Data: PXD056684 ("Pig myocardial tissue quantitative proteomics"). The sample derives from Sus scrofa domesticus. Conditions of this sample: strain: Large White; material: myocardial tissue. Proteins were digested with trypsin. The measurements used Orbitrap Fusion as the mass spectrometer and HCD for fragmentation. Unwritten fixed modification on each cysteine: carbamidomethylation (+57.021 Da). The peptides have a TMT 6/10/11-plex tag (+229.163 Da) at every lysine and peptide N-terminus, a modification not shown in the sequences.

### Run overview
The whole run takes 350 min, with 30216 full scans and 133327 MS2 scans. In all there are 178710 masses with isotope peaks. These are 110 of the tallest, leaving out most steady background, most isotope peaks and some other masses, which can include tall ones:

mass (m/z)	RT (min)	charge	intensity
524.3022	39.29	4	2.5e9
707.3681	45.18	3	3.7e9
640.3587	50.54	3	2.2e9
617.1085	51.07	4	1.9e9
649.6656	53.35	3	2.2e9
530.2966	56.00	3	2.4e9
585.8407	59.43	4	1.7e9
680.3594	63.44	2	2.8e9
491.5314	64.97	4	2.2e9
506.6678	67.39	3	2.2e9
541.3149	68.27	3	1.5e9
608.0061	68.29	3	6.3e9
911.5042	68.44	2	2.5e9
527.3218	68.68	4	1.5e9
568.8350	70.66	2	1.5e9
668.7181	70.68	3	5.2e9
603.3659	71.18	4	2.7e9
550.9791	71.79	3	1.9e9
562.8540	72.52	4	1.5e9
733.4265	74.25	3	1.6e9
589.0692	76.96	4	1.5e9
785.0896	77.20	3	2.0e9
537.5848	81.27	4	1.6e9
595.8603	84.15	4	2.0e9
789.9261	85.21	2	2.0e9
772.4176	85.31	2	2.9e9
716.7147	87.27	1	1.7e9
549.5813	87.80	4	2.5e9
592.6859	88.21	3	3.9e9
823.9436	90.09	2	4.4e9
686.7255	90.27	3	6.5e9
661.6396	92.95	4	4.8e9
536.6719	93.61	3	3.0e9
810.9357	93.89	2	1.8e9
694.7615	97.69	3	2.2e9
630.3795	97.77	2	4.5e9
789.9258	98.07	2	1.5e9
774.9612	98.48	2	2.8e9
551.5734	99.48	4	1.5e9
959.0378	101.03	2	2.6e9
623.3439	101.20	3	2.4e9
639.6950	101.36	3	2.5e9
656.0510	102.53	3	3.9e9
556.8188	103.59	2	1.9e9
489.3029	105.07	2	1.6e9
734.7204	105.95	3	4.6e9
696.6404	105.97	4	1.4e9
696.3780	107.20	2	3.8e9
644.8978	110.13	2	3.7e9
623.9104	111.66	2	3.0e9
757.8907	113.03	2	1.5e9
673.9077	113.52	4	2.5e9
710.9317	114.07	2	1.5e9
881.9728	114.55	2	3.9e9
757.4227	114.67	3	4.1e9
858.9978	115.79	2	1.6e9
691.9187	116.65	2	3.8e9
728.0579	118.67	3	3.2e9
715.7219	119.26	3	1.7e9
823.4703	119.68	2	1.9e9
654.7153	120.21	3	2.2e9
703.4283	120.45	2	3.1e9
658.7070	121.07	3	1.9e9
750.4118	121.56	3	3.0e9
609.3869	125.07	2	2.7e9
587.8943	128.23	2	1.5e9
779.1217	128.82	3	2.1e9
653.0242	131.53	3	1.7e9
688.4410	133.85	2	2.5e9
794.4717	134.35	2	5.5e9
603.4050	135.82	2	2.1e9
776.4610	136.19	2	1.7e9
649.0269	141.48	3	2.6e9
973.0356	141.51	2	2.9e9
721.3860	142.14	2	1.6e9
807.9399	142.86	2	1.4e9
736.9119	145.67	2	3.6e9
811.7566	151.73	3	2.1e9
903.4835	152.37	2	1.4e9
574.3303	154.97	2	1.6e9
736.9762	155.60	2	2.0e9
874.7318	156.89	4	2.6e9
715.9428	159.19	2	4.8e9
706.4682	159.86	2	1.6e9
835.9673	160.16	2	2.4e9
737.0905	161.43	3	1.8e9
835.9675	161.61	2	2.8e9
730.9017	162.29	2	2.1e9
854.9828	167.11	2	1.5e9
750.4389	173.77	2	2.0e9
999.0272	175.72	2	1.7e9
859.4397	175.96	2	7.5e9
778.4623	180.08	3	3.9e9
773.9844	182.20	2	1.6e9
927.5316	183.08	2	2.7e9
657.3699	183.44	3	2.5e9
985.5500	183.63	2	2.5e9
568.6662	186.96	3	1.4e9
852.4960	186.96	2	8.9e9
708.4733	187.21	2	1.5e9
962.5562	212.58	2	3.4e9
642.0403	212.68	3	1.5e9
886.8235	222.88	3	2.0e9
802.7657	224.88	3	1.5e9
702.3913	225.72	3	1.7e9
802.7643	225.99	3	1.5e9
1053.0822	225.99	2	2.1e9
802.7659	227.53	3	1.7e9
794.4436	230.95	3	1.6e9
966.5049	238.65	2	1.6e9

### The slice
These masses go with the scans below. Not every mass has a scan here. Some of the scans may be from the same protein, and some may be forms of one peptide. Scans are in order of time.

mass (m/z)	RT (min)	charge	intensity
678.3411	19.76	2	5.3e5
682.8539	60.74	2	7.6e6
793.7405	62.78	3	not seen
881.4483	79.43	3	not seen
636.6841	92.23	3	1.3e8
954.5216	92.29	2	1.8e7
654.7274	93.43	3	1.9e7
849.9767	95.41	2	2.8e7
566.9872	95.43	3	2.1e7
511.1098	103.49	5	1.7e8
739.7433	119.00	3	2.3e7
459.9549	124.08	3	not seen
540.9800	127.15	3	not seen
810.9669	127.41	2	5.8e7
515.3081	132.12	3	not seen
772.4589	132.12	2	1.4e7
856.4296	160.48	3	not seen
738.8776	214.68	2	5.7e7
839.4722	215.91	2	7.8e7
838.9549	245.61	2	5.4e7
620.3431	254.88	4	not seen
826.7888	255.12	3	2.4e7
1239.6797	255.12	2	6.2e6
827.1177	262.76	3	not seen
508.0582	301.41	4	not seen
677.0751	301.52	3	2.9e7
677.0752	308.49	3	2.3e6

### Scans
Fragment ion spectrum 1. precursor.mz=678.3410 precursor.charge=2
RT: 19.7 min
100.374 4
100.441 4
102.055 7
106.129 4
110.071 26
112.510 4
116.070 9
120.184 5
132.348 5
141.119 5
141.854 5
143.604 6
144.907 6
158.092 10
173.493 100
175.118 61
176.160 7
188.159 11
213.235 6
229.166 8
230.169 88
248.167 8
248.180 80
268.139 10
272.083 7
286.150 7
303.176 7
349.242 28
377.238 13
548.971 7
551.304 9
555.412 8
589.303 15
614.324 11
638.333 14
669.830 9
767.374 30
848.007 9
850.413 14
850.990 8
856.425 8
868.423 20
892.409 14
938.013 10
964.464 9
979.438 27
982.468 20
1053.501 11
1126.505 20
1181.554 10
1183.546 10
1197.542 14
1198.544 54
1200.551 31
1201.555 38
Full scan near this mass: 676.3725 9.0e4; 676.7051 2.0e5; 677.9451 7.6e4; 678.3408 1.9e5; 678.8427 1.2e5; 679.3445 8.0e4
Putative IDs:
#1 FSSSETNAQR (confident, 99%)
Ions assigned: 175.118 (y1), 303.176 (y2), 589.303 (y5), 892.409 (y8), 979.438 (y9), 377.238 (b1), 551.304 (b3), 638.333 (b4), 767.374 (b5), 868.423 (b6), 982.468 (b7), 1053.501 (b8), 1181.554 (b9), 158.092 (y1-NH3), 286.150 (y2-NH3), 850.413 (b6-H2O), 964.464 (b7-H2O), 349.242 (a1), 669.830 (parent-NH3^2+), 102.055 (Imm-E), 230.169 (intact tag)

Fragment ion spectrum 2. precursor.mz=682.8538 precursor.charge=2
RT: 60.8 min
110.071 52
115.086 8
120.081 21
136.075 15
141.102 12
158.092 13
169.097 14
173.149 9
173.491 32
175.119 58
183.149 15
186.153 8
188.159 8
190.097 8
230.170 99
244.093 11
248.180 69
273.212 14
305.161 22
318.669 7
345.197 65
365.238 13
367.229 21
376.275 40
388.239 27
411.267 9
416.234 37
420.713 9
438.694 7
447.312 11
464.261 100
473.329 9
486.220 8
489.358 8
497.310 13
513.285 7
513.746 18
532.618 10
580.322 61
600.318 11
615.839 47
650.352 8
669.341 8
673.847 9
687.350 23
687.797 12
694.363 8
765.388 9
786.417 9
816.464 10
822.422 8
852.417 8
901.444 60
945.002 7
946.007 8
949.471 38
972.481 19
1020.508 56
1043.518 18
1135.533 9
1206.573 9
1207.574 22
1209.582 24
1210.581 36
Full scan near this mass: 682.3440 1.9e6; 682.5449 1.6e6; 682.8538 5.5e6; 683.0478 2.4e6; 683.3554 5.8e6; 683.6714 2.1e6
Putative IDs:
#1 DAPSSVDAAFR (confident, 99%)
Ions assigned: 175.119 (y1), 464.261 (y4), 765.388 (y7), 852.417 (y8), 949.471 (y9), 1020.508 (y10), 345.197 (b1), 416.234 (b2), 513.285 (b3), 600.318 (b4), 687.350 (b5), 786.417 (b6), 901.444 (b7), 972.481 (b8), 1043.518 (b9), 158.092 (y1-NH3), 305.161 (y2-NH3), 669.341 (b5-H2O), 388.239 (a2), 673.847 (parent-H2O^2+), 141.102 (int. AP-CO), 169.097 (int. AP), 486.220 (int. PSSVD), 120.081 (Imm-F), 230.170 (intact tag)

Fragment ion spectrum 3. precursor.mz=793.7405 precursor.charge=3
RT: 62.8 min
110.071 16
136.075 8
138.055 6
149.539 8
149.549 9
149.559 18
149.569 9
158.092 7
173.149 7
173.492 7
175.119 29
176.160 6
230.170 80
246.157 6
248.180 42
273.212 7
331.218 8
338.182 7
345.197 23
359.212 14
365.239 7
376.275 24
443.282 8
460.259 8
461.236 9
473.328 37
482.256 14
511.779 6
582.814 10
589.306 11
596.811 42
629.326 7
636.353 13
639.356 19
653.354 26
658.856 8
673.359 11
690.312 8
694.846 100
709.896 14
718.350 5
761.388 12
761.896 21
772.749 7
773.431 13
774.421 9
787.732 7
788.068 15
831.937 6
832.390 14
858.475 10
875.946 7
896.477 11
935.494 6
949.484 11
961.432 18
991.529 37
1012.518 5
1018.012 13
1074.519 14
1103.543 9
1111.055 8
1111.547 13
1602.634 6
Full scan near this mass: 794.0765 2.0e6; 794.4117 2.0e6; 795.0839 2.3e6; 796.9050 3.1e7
Putative IDs:
#1 TEIVADRDGSDPYEEPK (fairly confident, 90%)
Ions assigned: 376.275 (y1), 473.328 (y2), 991.529 (y6), 331.218 (b1), 460.259 (b2), 858.475 (b6), 694.846 (b11^2+), 787.732 (parent-H2O^3+), 788.068 (parent-NH3^3+), 136.075 (Imm-Y), 230.170 (intact tag)

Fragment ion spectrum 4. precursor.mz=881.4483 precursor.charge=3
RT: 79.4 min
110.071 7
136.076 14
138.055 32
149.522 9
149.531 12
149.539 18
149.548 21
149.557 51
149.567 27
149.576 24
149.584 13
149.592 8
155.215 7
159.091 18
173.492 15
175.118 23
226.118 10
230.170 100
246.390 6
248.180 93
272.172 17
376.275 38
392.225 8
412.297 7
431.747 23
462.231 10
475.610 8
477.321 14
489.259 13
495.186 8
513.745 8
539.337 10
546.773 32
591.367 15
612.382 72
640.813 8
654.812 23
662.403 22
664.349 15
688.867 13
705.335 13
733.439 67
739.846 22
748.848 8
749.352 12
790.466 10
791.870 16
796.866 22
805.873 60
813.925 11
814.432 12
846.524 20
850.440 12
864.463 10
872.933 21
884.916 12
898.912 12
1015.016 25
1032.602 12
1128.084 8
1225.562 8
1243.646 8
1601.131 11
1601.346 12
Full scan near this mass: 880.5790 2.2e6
Putative IDs:
#1 KCDDDSETSNWIAANTK (confident, 99%)
Ions assigned: 376.275 (y1), 477.321 (y2), 591.367 (y3), 662.403 (y4), 733.439 (y5), 846.524 (y6), 1032.602 (y7), 431.747 (b3^2+), 489.259 (b4^2+), 546.773 (b5^2+), 654.812 (b7^2+), 705.335 (b8^2+), 748.848 (b9^2+), 805.873 (b10^2+), 898.912 (b11^2+), 739.846 (b9-H2O^2+), 796.866 (b10-H2O^2+), 159.091 (Imm-W), 230.170 (intact tag), 749.352 (b9^2+ 13C)

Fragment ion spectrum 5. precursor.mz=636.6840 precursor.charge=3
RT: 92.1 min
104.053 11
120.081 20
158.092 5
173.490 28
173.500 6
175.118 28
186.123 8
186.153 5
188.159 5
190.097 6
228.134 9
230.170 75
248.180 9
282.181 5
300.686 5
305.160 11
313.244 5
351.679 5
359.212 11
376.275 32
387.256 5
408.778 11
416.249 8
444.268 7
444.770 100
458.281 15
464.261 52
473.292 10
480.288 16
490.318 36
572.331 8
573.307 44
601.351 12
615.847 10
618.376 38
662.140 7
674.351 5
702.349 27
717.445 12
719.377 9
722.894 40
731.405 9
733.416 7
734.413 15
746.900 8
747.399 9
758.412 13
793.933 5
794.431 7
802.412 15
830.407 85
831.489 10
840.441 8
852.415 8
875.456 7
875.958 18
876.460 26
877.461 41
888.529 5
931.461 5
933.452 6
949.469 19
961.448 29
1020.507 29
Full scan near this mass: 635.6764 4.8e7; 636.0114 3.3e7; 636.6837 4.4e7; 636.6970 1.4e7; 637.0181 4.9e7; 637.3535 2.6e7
Against scan 2, the neutral mass is about 543.34 Da heavier. Shared peaks include scan 2's y1, y4, y8, y9 and y10. Shifted by that mass: scan 2's b1 to 888.529 (b3 here).
Putative IDs:
#1 WKDAPSSVDAAFR (confident, 99%)
Ions assigned: 175.118 (y1), 464.261 (y4), 852.415 (y8), 949.469 (y9), 1020.507 (y10), 746.900 (y12^2+), 416.249 (b1), 387.256 (b2^2+), 888.529 (b3), 444.770 (b3^2+), 480.288 (b4^2+), 572.331 (b6^2+), 615.847 (b7^2+), 722.894 (b9^2+), 758.412 (b10^2+), 793.933 (b11^2+), 158.092 (y1-NH3), 305.160 (y2-NH3), 931.461 (y9-H2O), 120.081 (Imm-F), 230.170 (intact tag), 747.399 (y12^2+ 13C), 794.431 (b11^2+ 13C)
Another precursor seems to contribute: EVDEQMLNVQNK (3+), giving 376.275 (y1), 458.281 (b2), 490.318 (y2), 573.307 (b3), 618.376 (y3), 702.349 (b4), 717.445 (y4), 830.407 (b5), 831.489 (y5), 961.448 (b6)

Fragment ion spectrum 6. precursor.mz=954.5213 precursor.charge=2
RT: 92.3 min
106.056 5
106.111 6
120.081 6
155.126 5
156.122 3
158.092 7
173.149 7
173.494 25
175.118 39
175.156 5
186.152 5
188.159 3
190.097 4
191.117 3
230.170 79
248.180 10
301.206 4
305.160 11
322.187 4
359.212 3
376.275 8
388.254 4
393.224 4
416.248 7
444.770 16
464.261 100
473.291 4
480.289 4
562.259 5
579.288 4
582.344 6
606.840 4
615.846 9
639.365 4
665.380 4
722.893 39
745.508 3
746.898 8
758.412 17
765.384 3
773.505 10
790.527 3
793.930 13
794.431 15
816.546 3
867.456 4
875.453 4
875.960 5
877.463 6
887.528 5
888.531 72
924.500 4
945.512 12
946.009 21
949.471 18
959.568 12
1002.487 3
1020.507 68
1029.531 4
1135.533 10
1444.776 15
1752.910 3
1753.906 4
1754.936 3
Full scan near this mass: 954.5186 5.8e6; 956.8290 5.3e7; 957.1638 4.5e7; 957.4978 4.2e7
The same neutral mass as scan 5, in a different charge state and at about the same time. The peaks in common include scan 5's b9^2+, b10^2+, b11^2+, y1, y4, y9, y10 and y12^2+.
Putative IDs:
#1 WKDAPSSVDAAFR (confident, 99%)
Ions assigned: 175.118 (y1), 322.187 (y2), 393.224 (y3), 464.261 (y4), 579.288 (y5), 765.384 (y7), 949.471 (y9), 1020.507 (y10), 1135.533 (y11), 746.898 (y12^2+), 416.248 (b1), 773.505 (b2), 888.531 (b3), 959.568 (b4), 615.846 (b7^2+), 665.380 (b8^2+), 1444.776 (b9), 722.893 (b9^2+), 758.412 (b10^2+), 793.930 (b11^2+), 867.456 (b12^2+), 158.092 (y1-NH3), 305.160 (y2-NH3), 562.259 (y5-NH3), 606.840 (b7-H2O^2+), 388.254 (a1), 745.508 (a2), 945.512 (parent-H2O^2+), 946.009 (parent-NH3^2+), 473.291 (int. KD), 120.081 (Imm-F), 230.170 (intact tag), 794.431 (b11^2+ 13C)

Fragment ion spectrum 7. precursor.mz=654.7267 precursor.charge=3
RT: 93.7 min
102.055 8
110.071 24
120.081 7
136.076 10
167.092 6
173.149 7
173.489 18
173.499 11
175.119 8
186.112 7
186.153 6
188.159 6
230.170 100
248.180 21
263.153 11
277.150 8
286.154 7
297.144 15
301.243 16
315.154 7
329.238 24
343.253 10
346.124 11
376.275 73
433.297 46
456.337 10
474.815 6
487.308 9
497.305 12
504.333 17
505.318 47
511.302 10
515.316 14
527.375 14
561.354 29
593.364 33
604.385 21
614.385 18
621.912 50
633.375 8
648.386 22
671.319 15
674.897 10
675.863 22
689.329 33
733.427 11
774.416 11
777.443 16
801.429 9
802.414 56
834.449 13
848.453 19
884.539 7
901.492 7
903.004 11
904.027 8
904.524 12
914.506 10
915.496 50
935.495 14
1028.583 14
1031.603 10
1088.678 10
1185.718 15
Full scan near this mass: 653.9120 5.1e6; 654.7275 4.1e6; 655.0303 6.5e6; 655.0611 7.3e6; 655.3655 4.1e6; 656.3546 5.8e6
Putative IDs:
#1 VWVYPPEKEK (confident, 99%)
Ions assigned: 376.275 (y1), 505.318 (y2), 1088.678 (y5), 1185.718 (y6), 593.364 (y6^2+), 674.897 (y7^2+), 329.238 (b1), 515.316 (b2), 614.385 (b3), 777.443 (b4), 487.308 (y2-H2O), 497.305 (b2-H2O), 301.243 (a1), 102.055 (Imm-E), 136.076 (Imm-Y), 230.170 (intact tag)

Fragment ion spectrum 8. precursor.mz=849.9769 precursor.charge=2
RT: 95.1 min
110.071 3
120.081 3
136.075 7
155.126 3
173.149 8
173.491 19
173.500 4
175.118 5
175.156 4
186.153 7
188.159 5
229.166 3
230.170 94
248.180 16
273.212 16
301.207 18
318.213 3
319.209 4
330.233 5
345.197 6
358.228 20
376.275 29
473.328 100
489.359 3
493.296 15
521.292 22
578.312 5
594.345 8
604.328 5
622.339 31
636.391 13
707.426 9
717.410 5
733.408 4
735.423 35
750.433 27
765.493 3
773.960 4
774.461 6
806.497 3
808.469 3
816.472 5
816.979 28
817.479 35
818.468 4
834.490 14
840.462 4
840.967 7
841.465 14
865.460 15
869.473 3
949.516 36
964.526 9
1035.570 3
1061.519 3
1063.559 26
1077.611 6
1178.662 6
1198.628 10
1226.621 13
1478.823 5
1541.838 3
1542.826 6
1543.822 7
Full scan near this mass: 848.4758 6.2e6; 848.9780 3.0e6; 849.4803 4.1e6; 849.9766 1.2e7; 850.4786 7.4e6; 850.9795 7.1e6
Putative IDs:
#1 AGYTLVDNYPK (confident, 99%)
Ions assigned: 376.275 (y1), 473.328 (y2), 636.391 (y3), 750.433 (y4), 865.460 (y5), 964.526 (y6), 1077.611 (y7), 1178.662 (y8), 301.207 (b1), 358.228 (b2), 521.292 (b3), 622.339 (b4), 735.423 (b5), 834.490 (b6), 949.516 (b7), 1063.559 (b8), 1226.621 (b9), 733.408 (y4-NH3), 604.328 (b4-H2O), 717.410 (b5-H2O), 273.212 (a1), 330.233 (a2), 493.296 (a3), 594.345 (a4), 707.426 (a5), 806.497 (a6), 1035.570 (a8), 1198.628 (a9), 840.967 (parent-H2O^2+), 841.465 (parent-NH3^2+), 136.075 (Imm-Y), 230.170 (intact tag)

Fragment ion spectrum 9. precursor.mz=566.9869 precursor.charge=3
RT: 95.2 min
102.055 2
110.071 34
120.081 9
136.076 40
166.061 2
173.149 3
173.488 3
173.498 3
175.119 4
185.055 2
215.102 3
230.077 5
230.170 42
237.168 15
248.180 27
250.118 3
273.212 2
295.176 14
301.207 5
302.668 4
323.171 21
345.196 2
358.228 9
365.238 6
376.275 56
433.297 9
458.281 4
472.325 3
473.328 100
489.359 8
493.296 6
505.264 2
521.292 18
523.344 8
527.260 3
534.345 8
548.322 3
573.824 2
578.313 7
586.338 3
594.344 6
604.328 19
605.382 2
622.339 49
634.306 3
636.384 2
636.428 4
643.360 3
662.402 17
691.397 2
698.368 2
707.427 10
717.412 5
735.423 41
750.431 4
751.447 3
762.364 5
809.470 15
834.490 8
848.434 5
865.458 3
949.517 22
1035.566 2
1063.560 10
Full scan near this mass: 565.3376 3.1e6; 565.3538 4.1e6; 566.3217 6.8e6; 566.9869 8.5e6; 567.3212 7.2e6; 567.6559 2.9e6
The same neutral mass as scan 8, in a different charge state and at about the same time. The peaks in common include scan 8's b5, b6, b7, b8, y1, y2, y4 and y5.
Putative IDs:
#1 AGYTLVDNYPK (confident, 99%)
Ions assigned: 376.275 (y1), 473.328 (y2), 237.168 (y2^2+), 750.431 (y4), 865.458 (y5), 301.207 (b1), 358.228 (b2), 521.292 (b3), 622.339 (b4), 735.423 (b5), 834.490 (b6), 949.517 (b7), 1063.560 (b8), 848.434 (y5-NH3), 604.328 (b4-H2O), 717.412 (b5-H2O), 273.212 (a1), 493.296 (a3), 594.344 (a4), 707.427 (a5), 1035.566 (a8), 215.102 (int. VD), 230.077 (int. DN), 136.076 (Imm-Y), 230.170 (intact tag)

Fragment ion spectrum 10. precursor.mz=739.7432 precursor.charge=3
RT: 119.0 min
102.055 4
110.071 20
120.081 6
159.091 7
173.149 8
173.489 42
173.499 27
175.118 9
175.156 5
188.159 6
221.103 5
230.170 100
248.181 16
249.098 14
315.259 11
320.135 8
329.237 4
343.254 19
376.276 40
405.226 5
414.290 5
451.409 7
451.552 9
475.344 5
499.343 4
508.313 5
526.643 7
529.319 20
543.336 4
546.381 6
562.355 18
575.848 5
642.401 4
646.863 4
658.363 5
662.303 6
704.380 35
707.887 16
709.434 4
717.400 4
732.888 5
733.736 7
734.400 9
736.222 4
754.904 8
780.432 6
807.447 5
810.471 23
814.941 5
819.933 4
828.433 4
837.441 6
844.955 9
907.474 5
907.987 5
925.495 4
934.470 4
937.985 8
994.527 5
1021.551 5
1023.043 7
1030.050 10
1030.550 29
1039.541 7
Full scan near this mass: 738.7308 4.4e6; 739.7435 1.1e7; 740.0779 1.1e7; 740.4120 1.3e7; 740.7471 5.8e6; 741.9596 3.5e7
Putative IDs:
#1 IADEKYNDTFWK (confident, 99%)
Ions assigned: 376.276 (y1), 562.355 (y2), 810.471 (y4), 925.495 (y5), 1039.541 (y6), 780.432 (y8^2+), 844.955 (y9^2+), 937.985 (y11^2+), 343.254 (b1), 414.290 (b2), 529.319 (b3), 658.363 (b4), 508.313 (b5^2+), 646.863 (b7^2+), 704.380 (b8^2+), 754.904 (b9^2+), 828.433 (b10^2+), 315.259 (a1), 733.736 (parent-H2O^3+), 102.055 (Imm-E), 120.081 (Imm-F), 159.091 (Imm-W), 230.170 (intact tag)

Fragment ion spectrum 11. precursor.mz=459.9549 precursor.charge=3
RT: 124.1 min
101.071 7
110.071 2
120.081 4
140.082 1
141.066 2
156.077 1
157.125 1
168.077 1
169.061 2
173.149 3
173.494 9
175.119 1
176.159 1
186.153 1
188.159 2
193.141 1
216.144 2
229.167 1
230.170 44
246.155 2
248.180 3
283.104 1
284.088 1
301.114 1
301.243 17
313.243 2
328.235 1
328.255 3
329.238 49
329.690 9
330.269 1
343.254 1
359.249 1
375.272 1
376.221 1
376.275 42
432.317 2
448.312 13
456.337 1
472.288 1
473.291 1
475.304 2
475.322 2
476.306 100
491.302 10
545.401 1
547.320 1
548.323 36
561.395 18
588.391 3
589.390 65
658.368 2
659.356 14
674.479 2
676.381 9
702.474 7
Putative IDs:
#1 VFLIQGDK (confident, 99%)
Ions assigned: 376.275 (y1), 491.302 (y2), 246.155 (y2^2+), 548.323 (y3), 676.381 (y4), 329.238 (b1), 476.306 (b2), 589.390 (b3), 702.474 (b4), 359.249 (y1-NH3), 473.291 (y2-H2O), 658.368 (y4-H2O), 659.356 (y4-NH3), 329.690 (y4-H2O^2+), 301.243 (a1), 448.312 (a2), 561.395 (a3), 674.479 (a4), 301.114 (int. QGD), 101.071 (Imm-Q), 120.081 (Imm-F), 230.170 (intact tag)

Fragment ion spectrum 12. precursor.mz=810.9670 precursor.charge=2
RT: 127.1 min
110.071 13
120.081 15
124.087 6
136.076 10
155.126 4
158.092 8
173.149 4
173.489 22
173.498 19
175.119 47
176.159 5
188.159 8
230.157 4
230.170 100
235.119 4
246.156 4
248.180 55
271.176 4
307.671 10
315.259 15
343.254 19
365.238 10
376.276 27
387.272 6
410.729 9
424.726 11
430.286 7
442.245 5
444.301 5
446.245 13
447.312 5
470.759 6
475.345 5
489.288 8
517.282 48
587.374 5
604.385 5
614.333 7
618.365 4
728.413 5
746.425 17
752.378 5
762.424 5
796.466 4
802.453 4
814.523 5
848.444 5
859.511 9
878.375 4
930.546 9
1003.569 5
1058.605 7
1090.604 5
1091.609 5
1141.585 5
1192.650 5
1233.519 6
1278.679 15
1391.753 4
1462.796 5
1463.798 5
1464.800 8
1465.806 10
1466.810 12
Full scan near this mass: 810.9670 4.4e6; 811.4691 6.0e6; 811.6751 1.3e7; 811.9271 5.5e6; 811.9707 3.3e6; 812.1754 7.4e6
Putative IDs:
#1 LSTSQIAQFQIR (confident, 99%)
Ions assigned: 175.119 (y1), 762.424 (y6), 1003.569 (y8), 1090.604 (y9), 1278.679 (y11), 343.254 (b1), 430.286 (b2), 618.365 (b4), 746.425 (b5), 859.511 (b6), 930.546 (b7), 1058.605 (b8), 158.092 (y1-NH3), 271.176 (y2-NH3), 728.413 (b5-H2O), 315.259 (a1), 802.453 (parent-NH3^2+), 120.081 (Imm-F), 230.170 (intact tag), 1091.609 (y9 13C)

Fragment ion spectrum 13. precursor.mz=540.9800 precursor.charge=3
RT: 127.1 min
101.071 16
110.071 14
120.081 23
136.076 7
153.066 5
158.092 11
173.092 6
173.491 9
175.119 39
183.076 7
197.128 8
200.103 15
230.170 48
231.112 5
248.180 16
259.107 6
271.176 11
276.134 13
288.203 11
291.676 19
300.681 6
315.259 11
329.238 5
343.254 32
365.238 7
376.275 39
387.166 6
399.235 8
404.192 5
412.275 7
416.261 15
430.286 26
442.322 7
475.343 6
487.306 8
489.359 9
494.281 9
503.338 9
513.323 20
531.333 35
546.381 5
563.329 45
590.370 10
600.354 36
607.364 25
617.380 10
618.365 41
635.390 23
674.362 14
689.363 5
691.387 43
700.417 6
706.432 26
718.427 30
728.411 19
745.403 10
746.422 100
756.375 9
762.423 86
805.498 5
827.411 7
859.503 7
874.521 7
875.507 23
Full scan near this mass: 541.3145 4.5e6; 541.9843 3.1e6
Same neutral mass as scan 12, at another charge and at about the same time. The peaks in common include scan 12's b1, b2, b4, b5, b6, y1 and y6.
Putative IDs:
#1 LSTSQIAQFQIR (confident, 99%)
Ions assigned: 175.119 (y1), 288.203 (y2), 416.261 (y3), 563.329 (y4), 691.387 (y5), 762.423 (y6), 875.507 (y7), 343.254 (b1), 430.286 (b2), 531.333 (b3), 618.365 (b4), 746.422 (b5), 859.503 (b6), 158.092 (y1-NH3), 271.176 (y2-NH3), 399.235 (y3-NH3), 674.362 (y5-NH3), 745.403 (y6-NH3), 412.275 (b2-H2O), 513.323 (b3-H2O), 600.354 (b4-H2O), 728.411 (b5-H2O), 315.259 (a1), 503.338 (a3), 590.370 (a4), 718.427 (a5), 200.103 (int. AQ), 276.134 (int. QF), 404.192 (int. QFQ), 101.071 (Imm-Q), 120.081 (Imm-F), 230.170 (intact tag)

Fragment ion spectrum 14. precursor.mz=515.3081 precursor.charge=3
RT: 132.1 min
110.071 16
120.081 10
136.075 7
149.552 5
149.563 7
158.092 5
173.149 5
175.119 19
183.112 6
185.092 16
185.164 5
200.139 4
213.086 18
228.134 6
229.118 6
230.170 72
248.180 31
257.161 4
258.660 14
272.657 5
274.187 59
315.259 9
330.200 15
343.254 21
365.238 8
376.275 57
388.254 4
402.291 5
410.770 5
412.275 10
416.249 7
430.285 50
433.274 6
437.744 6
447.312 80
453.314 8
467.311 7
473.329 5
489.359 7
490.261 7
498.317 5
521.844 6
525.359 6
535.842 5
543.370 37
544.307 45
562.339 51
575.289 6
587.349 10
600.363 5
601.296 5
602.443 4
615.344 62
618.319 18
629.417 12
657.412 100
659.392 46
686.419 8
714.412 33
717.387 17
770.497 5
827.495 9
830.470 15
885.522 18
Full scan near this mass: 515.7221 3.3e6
Putative IDs:
#1 LSLNIDPDAK (confident, 99%)
Ions assigned: 376.275 (y1), 447.312 (y2), 562.339 (y3), 659.392 (y4), 330.200 (y4^2+), 343.254 (b1), 430.285 (b2), 543.370 (b3), 657.412 (b4), 770.497 (b5), 885.522 (b6), 412.275 (b2-H2O), 525.359 (b3-H2O), 315.259 (a1), 402.291 (a2), 629.417 (a4), 185.092 (int. DP-CO), 200.139 (int. LN-CO), 213.086 (int. DP), 228.134 (int. LN), 229.118 (int. ID), 230.170 (intact tag)
Another precursor seems to contribute: WQAVLVQTDVR (3+), giving 175.119 (y1), 274.187 (y2), 490.261 (y4), 544.307 (b2), 615.344 (b3), 618.319 (y5), 714.412 (b4), 717.387 (y6), 827.495 (b5), 830.470 (y7)

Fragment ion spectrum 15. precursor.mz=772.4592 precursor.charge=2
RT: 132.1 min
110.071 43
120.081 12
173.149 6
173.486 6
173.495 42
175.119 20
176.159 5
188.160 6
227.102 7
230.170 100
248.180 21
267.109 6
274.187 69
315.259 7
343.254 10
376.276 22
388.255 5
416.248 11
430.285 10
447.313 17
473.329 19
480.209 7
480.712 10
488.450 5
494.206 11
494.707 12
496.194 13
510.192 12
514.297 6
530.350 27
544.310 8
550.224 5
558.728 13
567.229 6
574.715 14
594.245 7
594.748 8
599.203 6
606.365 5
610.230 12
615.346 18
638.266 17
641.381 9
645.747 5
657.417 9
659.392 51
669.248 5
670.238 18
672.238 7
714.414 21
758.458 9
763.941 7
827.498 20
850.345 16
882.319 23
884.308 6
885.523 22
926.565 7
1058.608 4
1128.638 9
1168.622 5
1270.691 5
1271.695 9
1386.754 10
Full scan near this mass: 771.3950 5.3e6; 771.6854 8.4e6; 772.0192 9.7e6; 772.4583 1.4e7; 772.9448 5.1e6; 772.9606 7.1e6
The same neutral mass as scan 14, in a different charge state and at about the same time. Shared peaks include that scan's b1, b2, b4, b6, y1, y2 and y4.
Putative IDs:
#1 LSLNIDPDAK (confident, 99%)
Ions assigned: 376.276 (y1), 447.313 (y2), 659.392 (y4), 343.254 (b1), 430.285 (b2), 657.417 (b4), 885.523 (b6), 641.381 (y4-H2O), 315.259 (a1), 763.941 (parent-NH3^2+), 230.170 (intact tag)
Another precursor seems to contribute: WQAVLVQTDVR (2+), giving 175.119 (y1), 274.187 (y2), 544.310 (b2), 615.346 (b3), 714.414 (b4), 827.498 (b5), 926.565 (b6), 1128.638 (y10), 1270.691 (b9)

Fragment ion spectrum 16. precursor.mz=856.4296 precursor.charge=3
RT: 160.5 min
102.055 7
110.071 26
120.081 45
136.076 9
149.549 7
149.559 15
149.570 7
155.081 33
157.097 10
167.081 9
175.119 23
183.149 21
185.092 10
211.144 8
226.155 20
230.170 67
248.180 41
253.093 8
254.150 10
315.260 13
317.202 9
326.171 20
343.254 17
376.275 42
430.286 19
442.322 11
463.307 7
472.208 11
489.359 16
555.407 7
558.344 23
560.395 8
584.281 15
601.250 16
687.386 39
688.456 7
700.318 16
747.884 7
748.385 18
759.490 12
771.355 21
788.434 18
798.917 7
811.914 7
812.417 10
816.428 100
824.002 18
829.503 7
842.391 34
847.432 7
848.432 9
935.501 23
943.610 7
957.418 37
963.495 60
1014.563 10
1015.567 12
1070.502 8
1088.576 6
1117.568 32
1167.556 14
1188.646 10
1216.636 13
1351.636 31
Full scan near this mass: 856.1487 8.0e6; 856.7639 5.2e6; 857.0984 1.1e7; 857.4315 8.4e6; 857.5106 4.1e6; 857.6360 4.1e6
Putative IDs:
#1 SLQEEFPGVPSPLDAAVECHR (confident, 99%)
Ions assigned: 175.119 (y1), 472.208 (y3), 601.250 (y4), 700.318 (y5), 771.355 (y6), 842.391 (y7), 957.418 (y8), 1070.502 (y9), 1167.556 (y10), 584.281 (y10^2+), 1351.636 (y12), 317.202 (b1), 430.286 (b2), 558.344 (b3), 687.386 (b4), 816.428 (b5), 963.495 (b6), 1117.568 (b8), 1216.636 (b9), 788.434 (a5), 935.501 (a6), 1188.646 (a9), 155.081 (int. PG), 157.097 (int. GV), 167.081 (int. PS-H2O), 183.149 (int. PL-CO), 185.092 (int. PS), 211.144 (int. PL), 254.150 (int. PGV), 326.171 (int. PLD), 102.055 (Imm-E), 110.071 (Imm-H), 120.081 (Imm-F), 230.170 (intact tag)
Another precursor seems to contribute: IVITGDADIDHDQALAQAIK (3+), giving 376.275 (y1), 442.322 (b2), 489.359 (y2), 555.407 (b3), 560.395 (y3), 688.456 (y4), 759.490 (y5), 943.610 (y7), 1014.563 (b8)

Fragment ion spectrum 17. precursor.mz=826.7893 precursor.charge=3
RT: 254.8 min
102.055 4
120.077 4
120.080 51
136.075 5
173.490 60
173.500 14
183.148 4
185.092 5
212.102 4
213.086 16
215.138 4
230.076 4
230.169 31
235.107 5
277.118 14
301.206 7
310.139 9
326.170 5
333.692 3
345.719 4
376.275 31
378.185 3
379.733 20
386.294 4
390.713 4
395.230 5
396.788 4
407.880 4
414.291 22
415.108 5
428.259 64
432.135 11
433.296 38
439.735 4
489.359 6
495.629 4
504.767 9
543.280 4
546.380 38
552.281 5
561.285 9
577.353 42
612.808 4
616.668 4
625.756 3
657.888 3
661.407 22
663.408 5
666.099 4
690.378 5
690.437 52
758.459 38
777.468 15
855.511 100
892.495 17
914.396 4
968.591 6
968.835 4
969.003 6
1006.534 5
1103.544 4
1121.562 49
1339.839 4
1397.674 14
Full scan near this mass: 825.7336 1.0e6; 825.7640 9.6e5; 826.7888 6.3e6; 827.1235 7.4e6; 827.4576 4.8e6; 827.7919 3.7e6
Putative IDs:
#1 ALYLSDNDFEILPPDIGK (confident, 99%)
Ions assigned: 376.275 (y1), 433.296 (y2), 546.380 (y3), 661.407 (y4), 758.459 (y5), 379.733 (y5^2+), 855.511 (y6), 428.259 (y6^2+), 968.591 (y7), 301.206 (b1), 414.291 (b2), 577.353 (b3), 690.437 (b4), 777.468 (b5), 892.495 (b6), 1006.534 (b7), 1121.562 (b8), 1397.674 (b10), 1103.544 (b8-H2O), 386.294 (a2), 185.092 (int. PD-CO), 213.086 (int. PD), 230.076 (int. DN), 277.118 (int. FE), 310.139 (int. PPD), 326.170 (int. PDI), 432.135 (int. SDND), 102.055 (Imm-E), 120.080 (Imm-F), 136.075 (Imm-Y), 230.169 (intact tag)

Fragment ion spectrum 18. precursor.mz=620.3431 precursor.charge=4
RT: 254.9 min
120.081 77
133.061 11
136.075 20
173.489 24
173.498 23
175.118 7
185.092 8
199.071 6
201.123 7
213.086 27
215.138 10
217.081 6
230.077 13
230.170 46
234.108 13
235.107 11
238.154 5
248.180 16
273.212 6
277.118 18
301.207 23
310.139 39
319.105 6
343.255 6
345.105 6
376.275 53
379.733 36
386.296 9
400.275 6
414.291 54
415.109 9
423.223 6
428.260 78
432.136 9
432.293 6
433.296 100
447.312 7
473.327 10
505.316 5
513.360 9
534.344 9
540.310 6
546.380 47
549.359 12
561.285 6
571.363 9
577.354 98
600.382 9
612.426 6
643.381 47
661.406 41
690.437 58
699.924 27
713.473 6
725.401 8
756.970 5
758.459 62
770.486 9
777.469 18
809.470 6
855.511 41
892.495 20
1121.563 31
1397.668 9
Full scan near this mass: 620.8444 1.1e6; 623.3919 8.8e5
Same neutral mass as scan 17, at another charge and at about the same time. Recurring here: scan 17's y1, y2, y3, y4, y5, y5^2+, y6 and y6^2+.
Putative IDs:
#1 ALYLSDNDFEILPPDIGK (confident, 99%)
Ions assigned: 376.275 (y1), 433.296 (y2), 546.380 (y3), 661.406 (y4), 758.459 (y5), 379.733 (y5^2+), 855.511 (y6), 428.260 (y6^2+), 301.207 (b1), 414.291 (b2), 577.354 (b3), 690.437 (b4), 777.469 (b5), 892.495 (b6), 1121.563 (b8), 1397.668 (b10), 273.212 (a1), 386.296 (a2), 549.359 (a3), 185.092 (int. PD-CO), 201.123 (int. LS), 213.086 (int. PD), 230.077 (int. DN), 277.118 (int. FE), 310.139 (int. PPD), 345.105 (int. DND), 423.223 (int. LPPD), 432.136 (int. SDND), 120.081 (Imm-F), 136.075 (Imm-Y), 230.170 (intact tag)

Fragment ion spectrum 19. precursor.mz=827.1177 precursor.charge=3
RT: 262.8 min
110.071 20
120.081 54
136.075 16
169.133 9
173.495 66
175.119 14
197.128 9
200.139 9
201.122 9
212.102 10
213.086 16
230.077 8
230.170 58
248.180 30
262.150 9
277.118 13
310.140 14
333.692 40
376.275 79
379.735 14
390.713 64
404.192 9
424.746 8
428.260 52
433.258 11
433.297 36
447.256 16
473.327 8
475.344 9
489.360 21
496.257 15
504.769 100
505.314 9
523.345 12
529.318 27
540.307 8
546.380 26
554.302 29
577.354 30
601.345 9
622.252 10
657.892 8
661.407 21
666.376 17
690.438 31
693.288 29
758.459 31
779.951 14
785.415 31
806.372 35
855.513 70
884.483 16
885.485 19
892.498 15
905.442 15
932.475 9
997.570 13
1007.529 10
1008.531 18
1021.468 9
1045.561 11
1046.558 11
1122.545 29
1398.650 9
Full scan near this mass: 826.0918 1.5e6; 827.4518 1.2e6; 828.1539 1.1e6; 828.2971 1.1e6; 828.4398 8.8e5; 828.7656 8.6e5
Relative to scan 17, the neutral mass is about 0.99 Da heavier. Shared peaks include scan 17's y1, y2, y3, y4, y5, y5^2+, y6 and y6^2+. Shifted by that mass: scan 17's b7 to 1007.529, b8 to 1122.545, b10 to 1398.650.
Putative IDs:
#1 ALYLSDN(deam)DFEILPPDIGK (confident, 99%)
Ions assigned: 376.275 (y1), 433.297 (y2), 546.380 (y3), 661.407 (y4), 758.459 (y5), 379.735 (y5^2+), 855.513 (y6), 428.260 (y6^2+), 577.354 (b3), 690.438 (b4), 892.498 (b6), 1007.529 (b7), 1122.545 (b8), 1398.650 (b10), 785.415 (y12-H2O^2+), 310.140 (int. PPD), 120.081 (Imm-F), 136.075 (Imm-Y), 230.170 (intact tag)

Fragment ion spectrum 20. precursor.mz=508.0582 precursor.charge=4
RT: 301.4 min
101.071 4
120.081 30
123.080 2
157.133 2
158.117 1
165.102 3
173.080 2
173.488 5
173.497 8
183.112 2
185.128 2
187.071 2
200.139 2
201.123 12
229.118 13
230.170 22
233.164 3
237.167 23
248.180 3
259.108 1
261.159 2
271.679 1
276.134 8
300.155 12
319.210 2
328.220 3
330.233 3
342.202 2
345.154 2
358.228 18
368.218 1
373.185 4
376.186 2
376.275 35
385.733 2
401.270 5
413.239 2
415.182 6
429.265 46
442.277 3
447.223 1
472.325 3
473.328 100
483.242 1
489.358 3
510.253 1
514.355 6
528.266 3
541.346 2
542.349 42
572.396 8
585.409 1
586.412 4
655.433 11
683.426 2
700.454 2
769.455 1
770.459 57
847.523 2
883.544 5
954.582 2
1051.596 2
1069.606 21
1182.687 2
Putative IDs:
#1 QALLDLADLFQVPK (confident, 99%)
Ions assigned: 376.275 (y1), 473.328 (y2), 237.167 (y2^2+), 572.396 (y3), 700.454 (y4), 847.523 (y5), 358.228 (b1), 429.265 (b2), 542.349 (b3), 655.433 (b4), 770.459 (b5), 883.544 (b6), 954.582 (b7), 1069.606 (b8), 1182.687 (b9), 683.426 (y4-NH3), 1051.596 (b8-H2O), 330.233 (a1), 401.270 (a2), 514.355 (a3), 157.133 (int. AL-CO), 185.128 (int. AL), 187.071 (int. AD), 201.123 (int. LD-CO), 229.118 (int. LD), 233.164 (int. LF-CO), 261.159 (int. LF), 276.134 (int. FQ), 300.155 (int. DLA), 342.202 (int. LLD), 376.186 (int. DLF), 413.239 (int. ALLD), 415.182 (int. DLAD), 447.223 (int. ADLF), 101.071 (Imm-Q), 120.081 (Imm-F), 230.170 (intact tag)

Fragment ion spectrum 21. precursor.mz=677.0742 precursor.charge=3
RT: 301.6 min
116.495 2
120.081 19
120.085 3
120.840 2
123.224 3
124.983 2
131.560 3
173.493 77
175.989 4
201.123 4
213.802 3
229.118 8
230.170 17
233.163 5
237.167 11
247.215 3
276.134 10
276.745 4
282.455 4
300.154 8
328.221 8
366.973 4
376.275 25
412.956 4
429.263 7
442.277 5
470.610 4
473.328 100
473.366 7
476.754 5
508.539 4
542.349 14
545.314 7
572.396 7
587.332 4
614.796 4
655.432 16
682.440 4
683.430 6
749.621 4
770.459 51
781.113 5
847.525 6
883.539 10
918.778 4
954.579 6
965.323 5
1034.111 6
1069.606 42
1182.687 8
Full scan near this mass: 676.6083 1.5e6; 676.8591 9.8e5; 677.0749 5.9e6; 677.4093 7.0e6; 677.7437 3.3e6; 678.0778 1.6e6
Same neutral mass as scan 20, in a different charge state and at about the same time. Recurring here: that scan's b7, b8, b9, y1, y2, y2^2+, y3 and y5.
Putative IDs:
#1 QALLDLADLFQVPK (confident, 99%)
Ions assigned: 376.275 (y1), 473.328 (y2), 237.167 (y2^2+), 572.396 (y3), 847.525 (y5), 429.263 (b2), 542.349 (b3), 655.432 (b4), 770.459 (b5), 883.539 (b6), 954.579 (b7), 1069.606 (b8), 1182.687 (b9), 682.440 (y4-H2O), 683.430 (y4-NH3), 201.123 (int. LD-CO), 229.118 (int. LD), 276.134 (int. FQ), 300.154 (int. DLA), 120.081 (Imm-F), 230.170 (intact tag)

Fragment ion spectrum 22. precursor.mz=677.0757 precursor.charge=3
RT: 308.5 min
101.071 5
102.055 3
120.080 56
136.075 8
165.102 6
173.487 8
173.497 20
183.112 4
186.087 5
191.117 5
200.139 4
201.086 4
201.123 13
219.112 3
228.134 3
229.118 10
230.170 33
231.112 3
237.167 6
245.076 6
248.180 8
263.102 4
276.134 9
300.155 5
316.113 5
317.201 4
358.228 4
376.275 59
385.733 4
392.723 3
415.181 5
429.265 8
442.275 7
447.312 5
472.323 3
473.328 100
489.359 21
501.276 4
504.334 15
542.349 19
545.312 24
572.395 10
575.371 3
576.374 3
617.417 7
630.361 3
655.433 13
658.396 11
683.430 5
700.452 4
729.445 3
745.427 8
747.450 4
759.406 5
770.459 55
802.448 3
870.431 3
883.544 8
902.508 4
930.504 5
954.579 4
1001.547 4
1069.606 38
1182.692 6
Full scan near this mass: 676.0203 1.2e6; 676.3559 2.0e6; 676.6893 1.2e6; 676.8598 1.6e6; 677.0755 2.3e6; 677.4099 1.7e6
Same neutral mass as scan 20, in a different charge state, but 7 min later. Shared peaks include that scan's b7, b8, b9, y1, y2, y2^2+, y3 and y4.
Putative IDs:
#1 QALLDLADLFQVPK (confident, 99%)
Ions assigned: 376.275 (y1), 473.328 (y2), 237.167 (y2^2+), 572.395 (y3), 700.452 (y4), 358.228 (b1), 429.265 (b2), 542.349 (b3), 655.433 (b4), 770.459 (b5), 883.544 (b6), 954.579 (b7), 1069.606 (b8), 1182.692 (b9), 683.430 (y4-NH3), 200.139 (int. QV-CO), 201.123 (int. LD-CO), 228.134 (int. QV), 229.118 (int. LD), 276.134 (int. FQ), 300.155 (int. DLA), 415.181 (int. DLAD), 101.071 (Imm-Q), 120.080 (Imm-F), 230.170 (intact tag)
Another precursor seems to contribute: SLDLSGQAFDEAFAEFQQLK (4+), giving 489.359 (y2), 545.312 (b3), 617.417 (y3), 658.396 (b4), 745.427 (b5), 802.448 (b6), 930.504 (b7), 1001.547 (b8)

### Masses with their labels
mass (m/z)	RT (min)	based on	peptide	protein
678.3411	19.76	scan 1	FSSSETNAQR	CPT1B
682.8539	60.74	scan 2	DAPSSVDAAFR	HPX
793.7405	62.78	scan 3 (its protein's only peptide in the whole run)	TEIVADRDGSDPYEEPK	ethanolamine-phosphate cytidylyltransferase (A0A8D1DXH8) (rests on one peptide)
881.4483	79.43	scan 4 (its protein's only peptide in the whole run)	KCDDDSETSNWIAANTK	BBS4 (rests on one peptide)
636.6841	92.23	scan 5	WKDAPSSVDAAFR	HPX
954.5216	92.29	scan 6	WKDAPSSVDAAFR	HPX
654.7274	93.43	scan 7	VWVYPPEKEK	HPX
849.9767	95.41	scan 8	AGYTLVDNYPK	HPX
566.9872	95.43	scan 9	AGYTLVDNYPK	HPX
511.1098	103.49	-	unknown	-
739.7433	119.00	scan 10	IADEKYNDTFWK	HSP90B1
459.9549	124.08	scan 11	VFLIQGDK	HPX
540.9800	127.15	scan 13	LSTSQIAQFQIR	CPT1B
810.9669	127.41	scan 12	LSTSQIAQFQIR	CPT1B
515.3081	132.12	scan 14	LSLNIDPDAK	HSP90B1
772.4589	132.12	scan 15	LSLNIDPDAK	HSP90B1
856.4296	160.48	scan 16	SLQEEFPGVPSPLDAAVECHR	HPX
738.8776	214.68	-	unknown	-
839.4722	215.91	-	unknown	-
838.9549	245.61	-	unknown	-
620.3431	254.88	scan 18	ALYLSDNDFEILPPDIGK	RSU1
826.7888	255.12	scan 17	ALYLSDNDFEILPPDIGK	RSU1
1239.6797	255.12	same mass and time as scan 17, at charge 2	ALYLSDNDFEILPPDIGK	RSU1
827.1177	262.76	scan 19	ALYLSDN(deam)DFEILPPDIGK	RSU1
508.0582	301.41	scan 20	QALLDLADLFQVPK	CPT1B
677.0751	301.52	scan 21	QALLDLADLFQVPK	CPT1B
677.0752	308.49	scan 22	QALLDLADLFQVPK	CPT1B

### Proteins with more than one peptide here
- Scans 1, 12, 13, 20, 21 and 22: 3 peptides of Carnitine O-palmitoyltransferase 1, muscle isoform (CPT1B, Q8HY46). These scans cover residues 684-695, 740-749 and 756-769 of its 772 residues.
- Scans 2, 5, 6, 7, 8, 9, 11 and 16: 6 peptides of Hemopexin (HPX, A0A8D1AI27). These scans cover residues 92-104, 110-127, 132-152 and 326-336 of its 459 residues.
- Scans 10, 14 and 15: 2 peptides of Endoplasmin (HSP90B1, Q29092). These scans cover residues 475-486 and 745-754 of its 804 residues.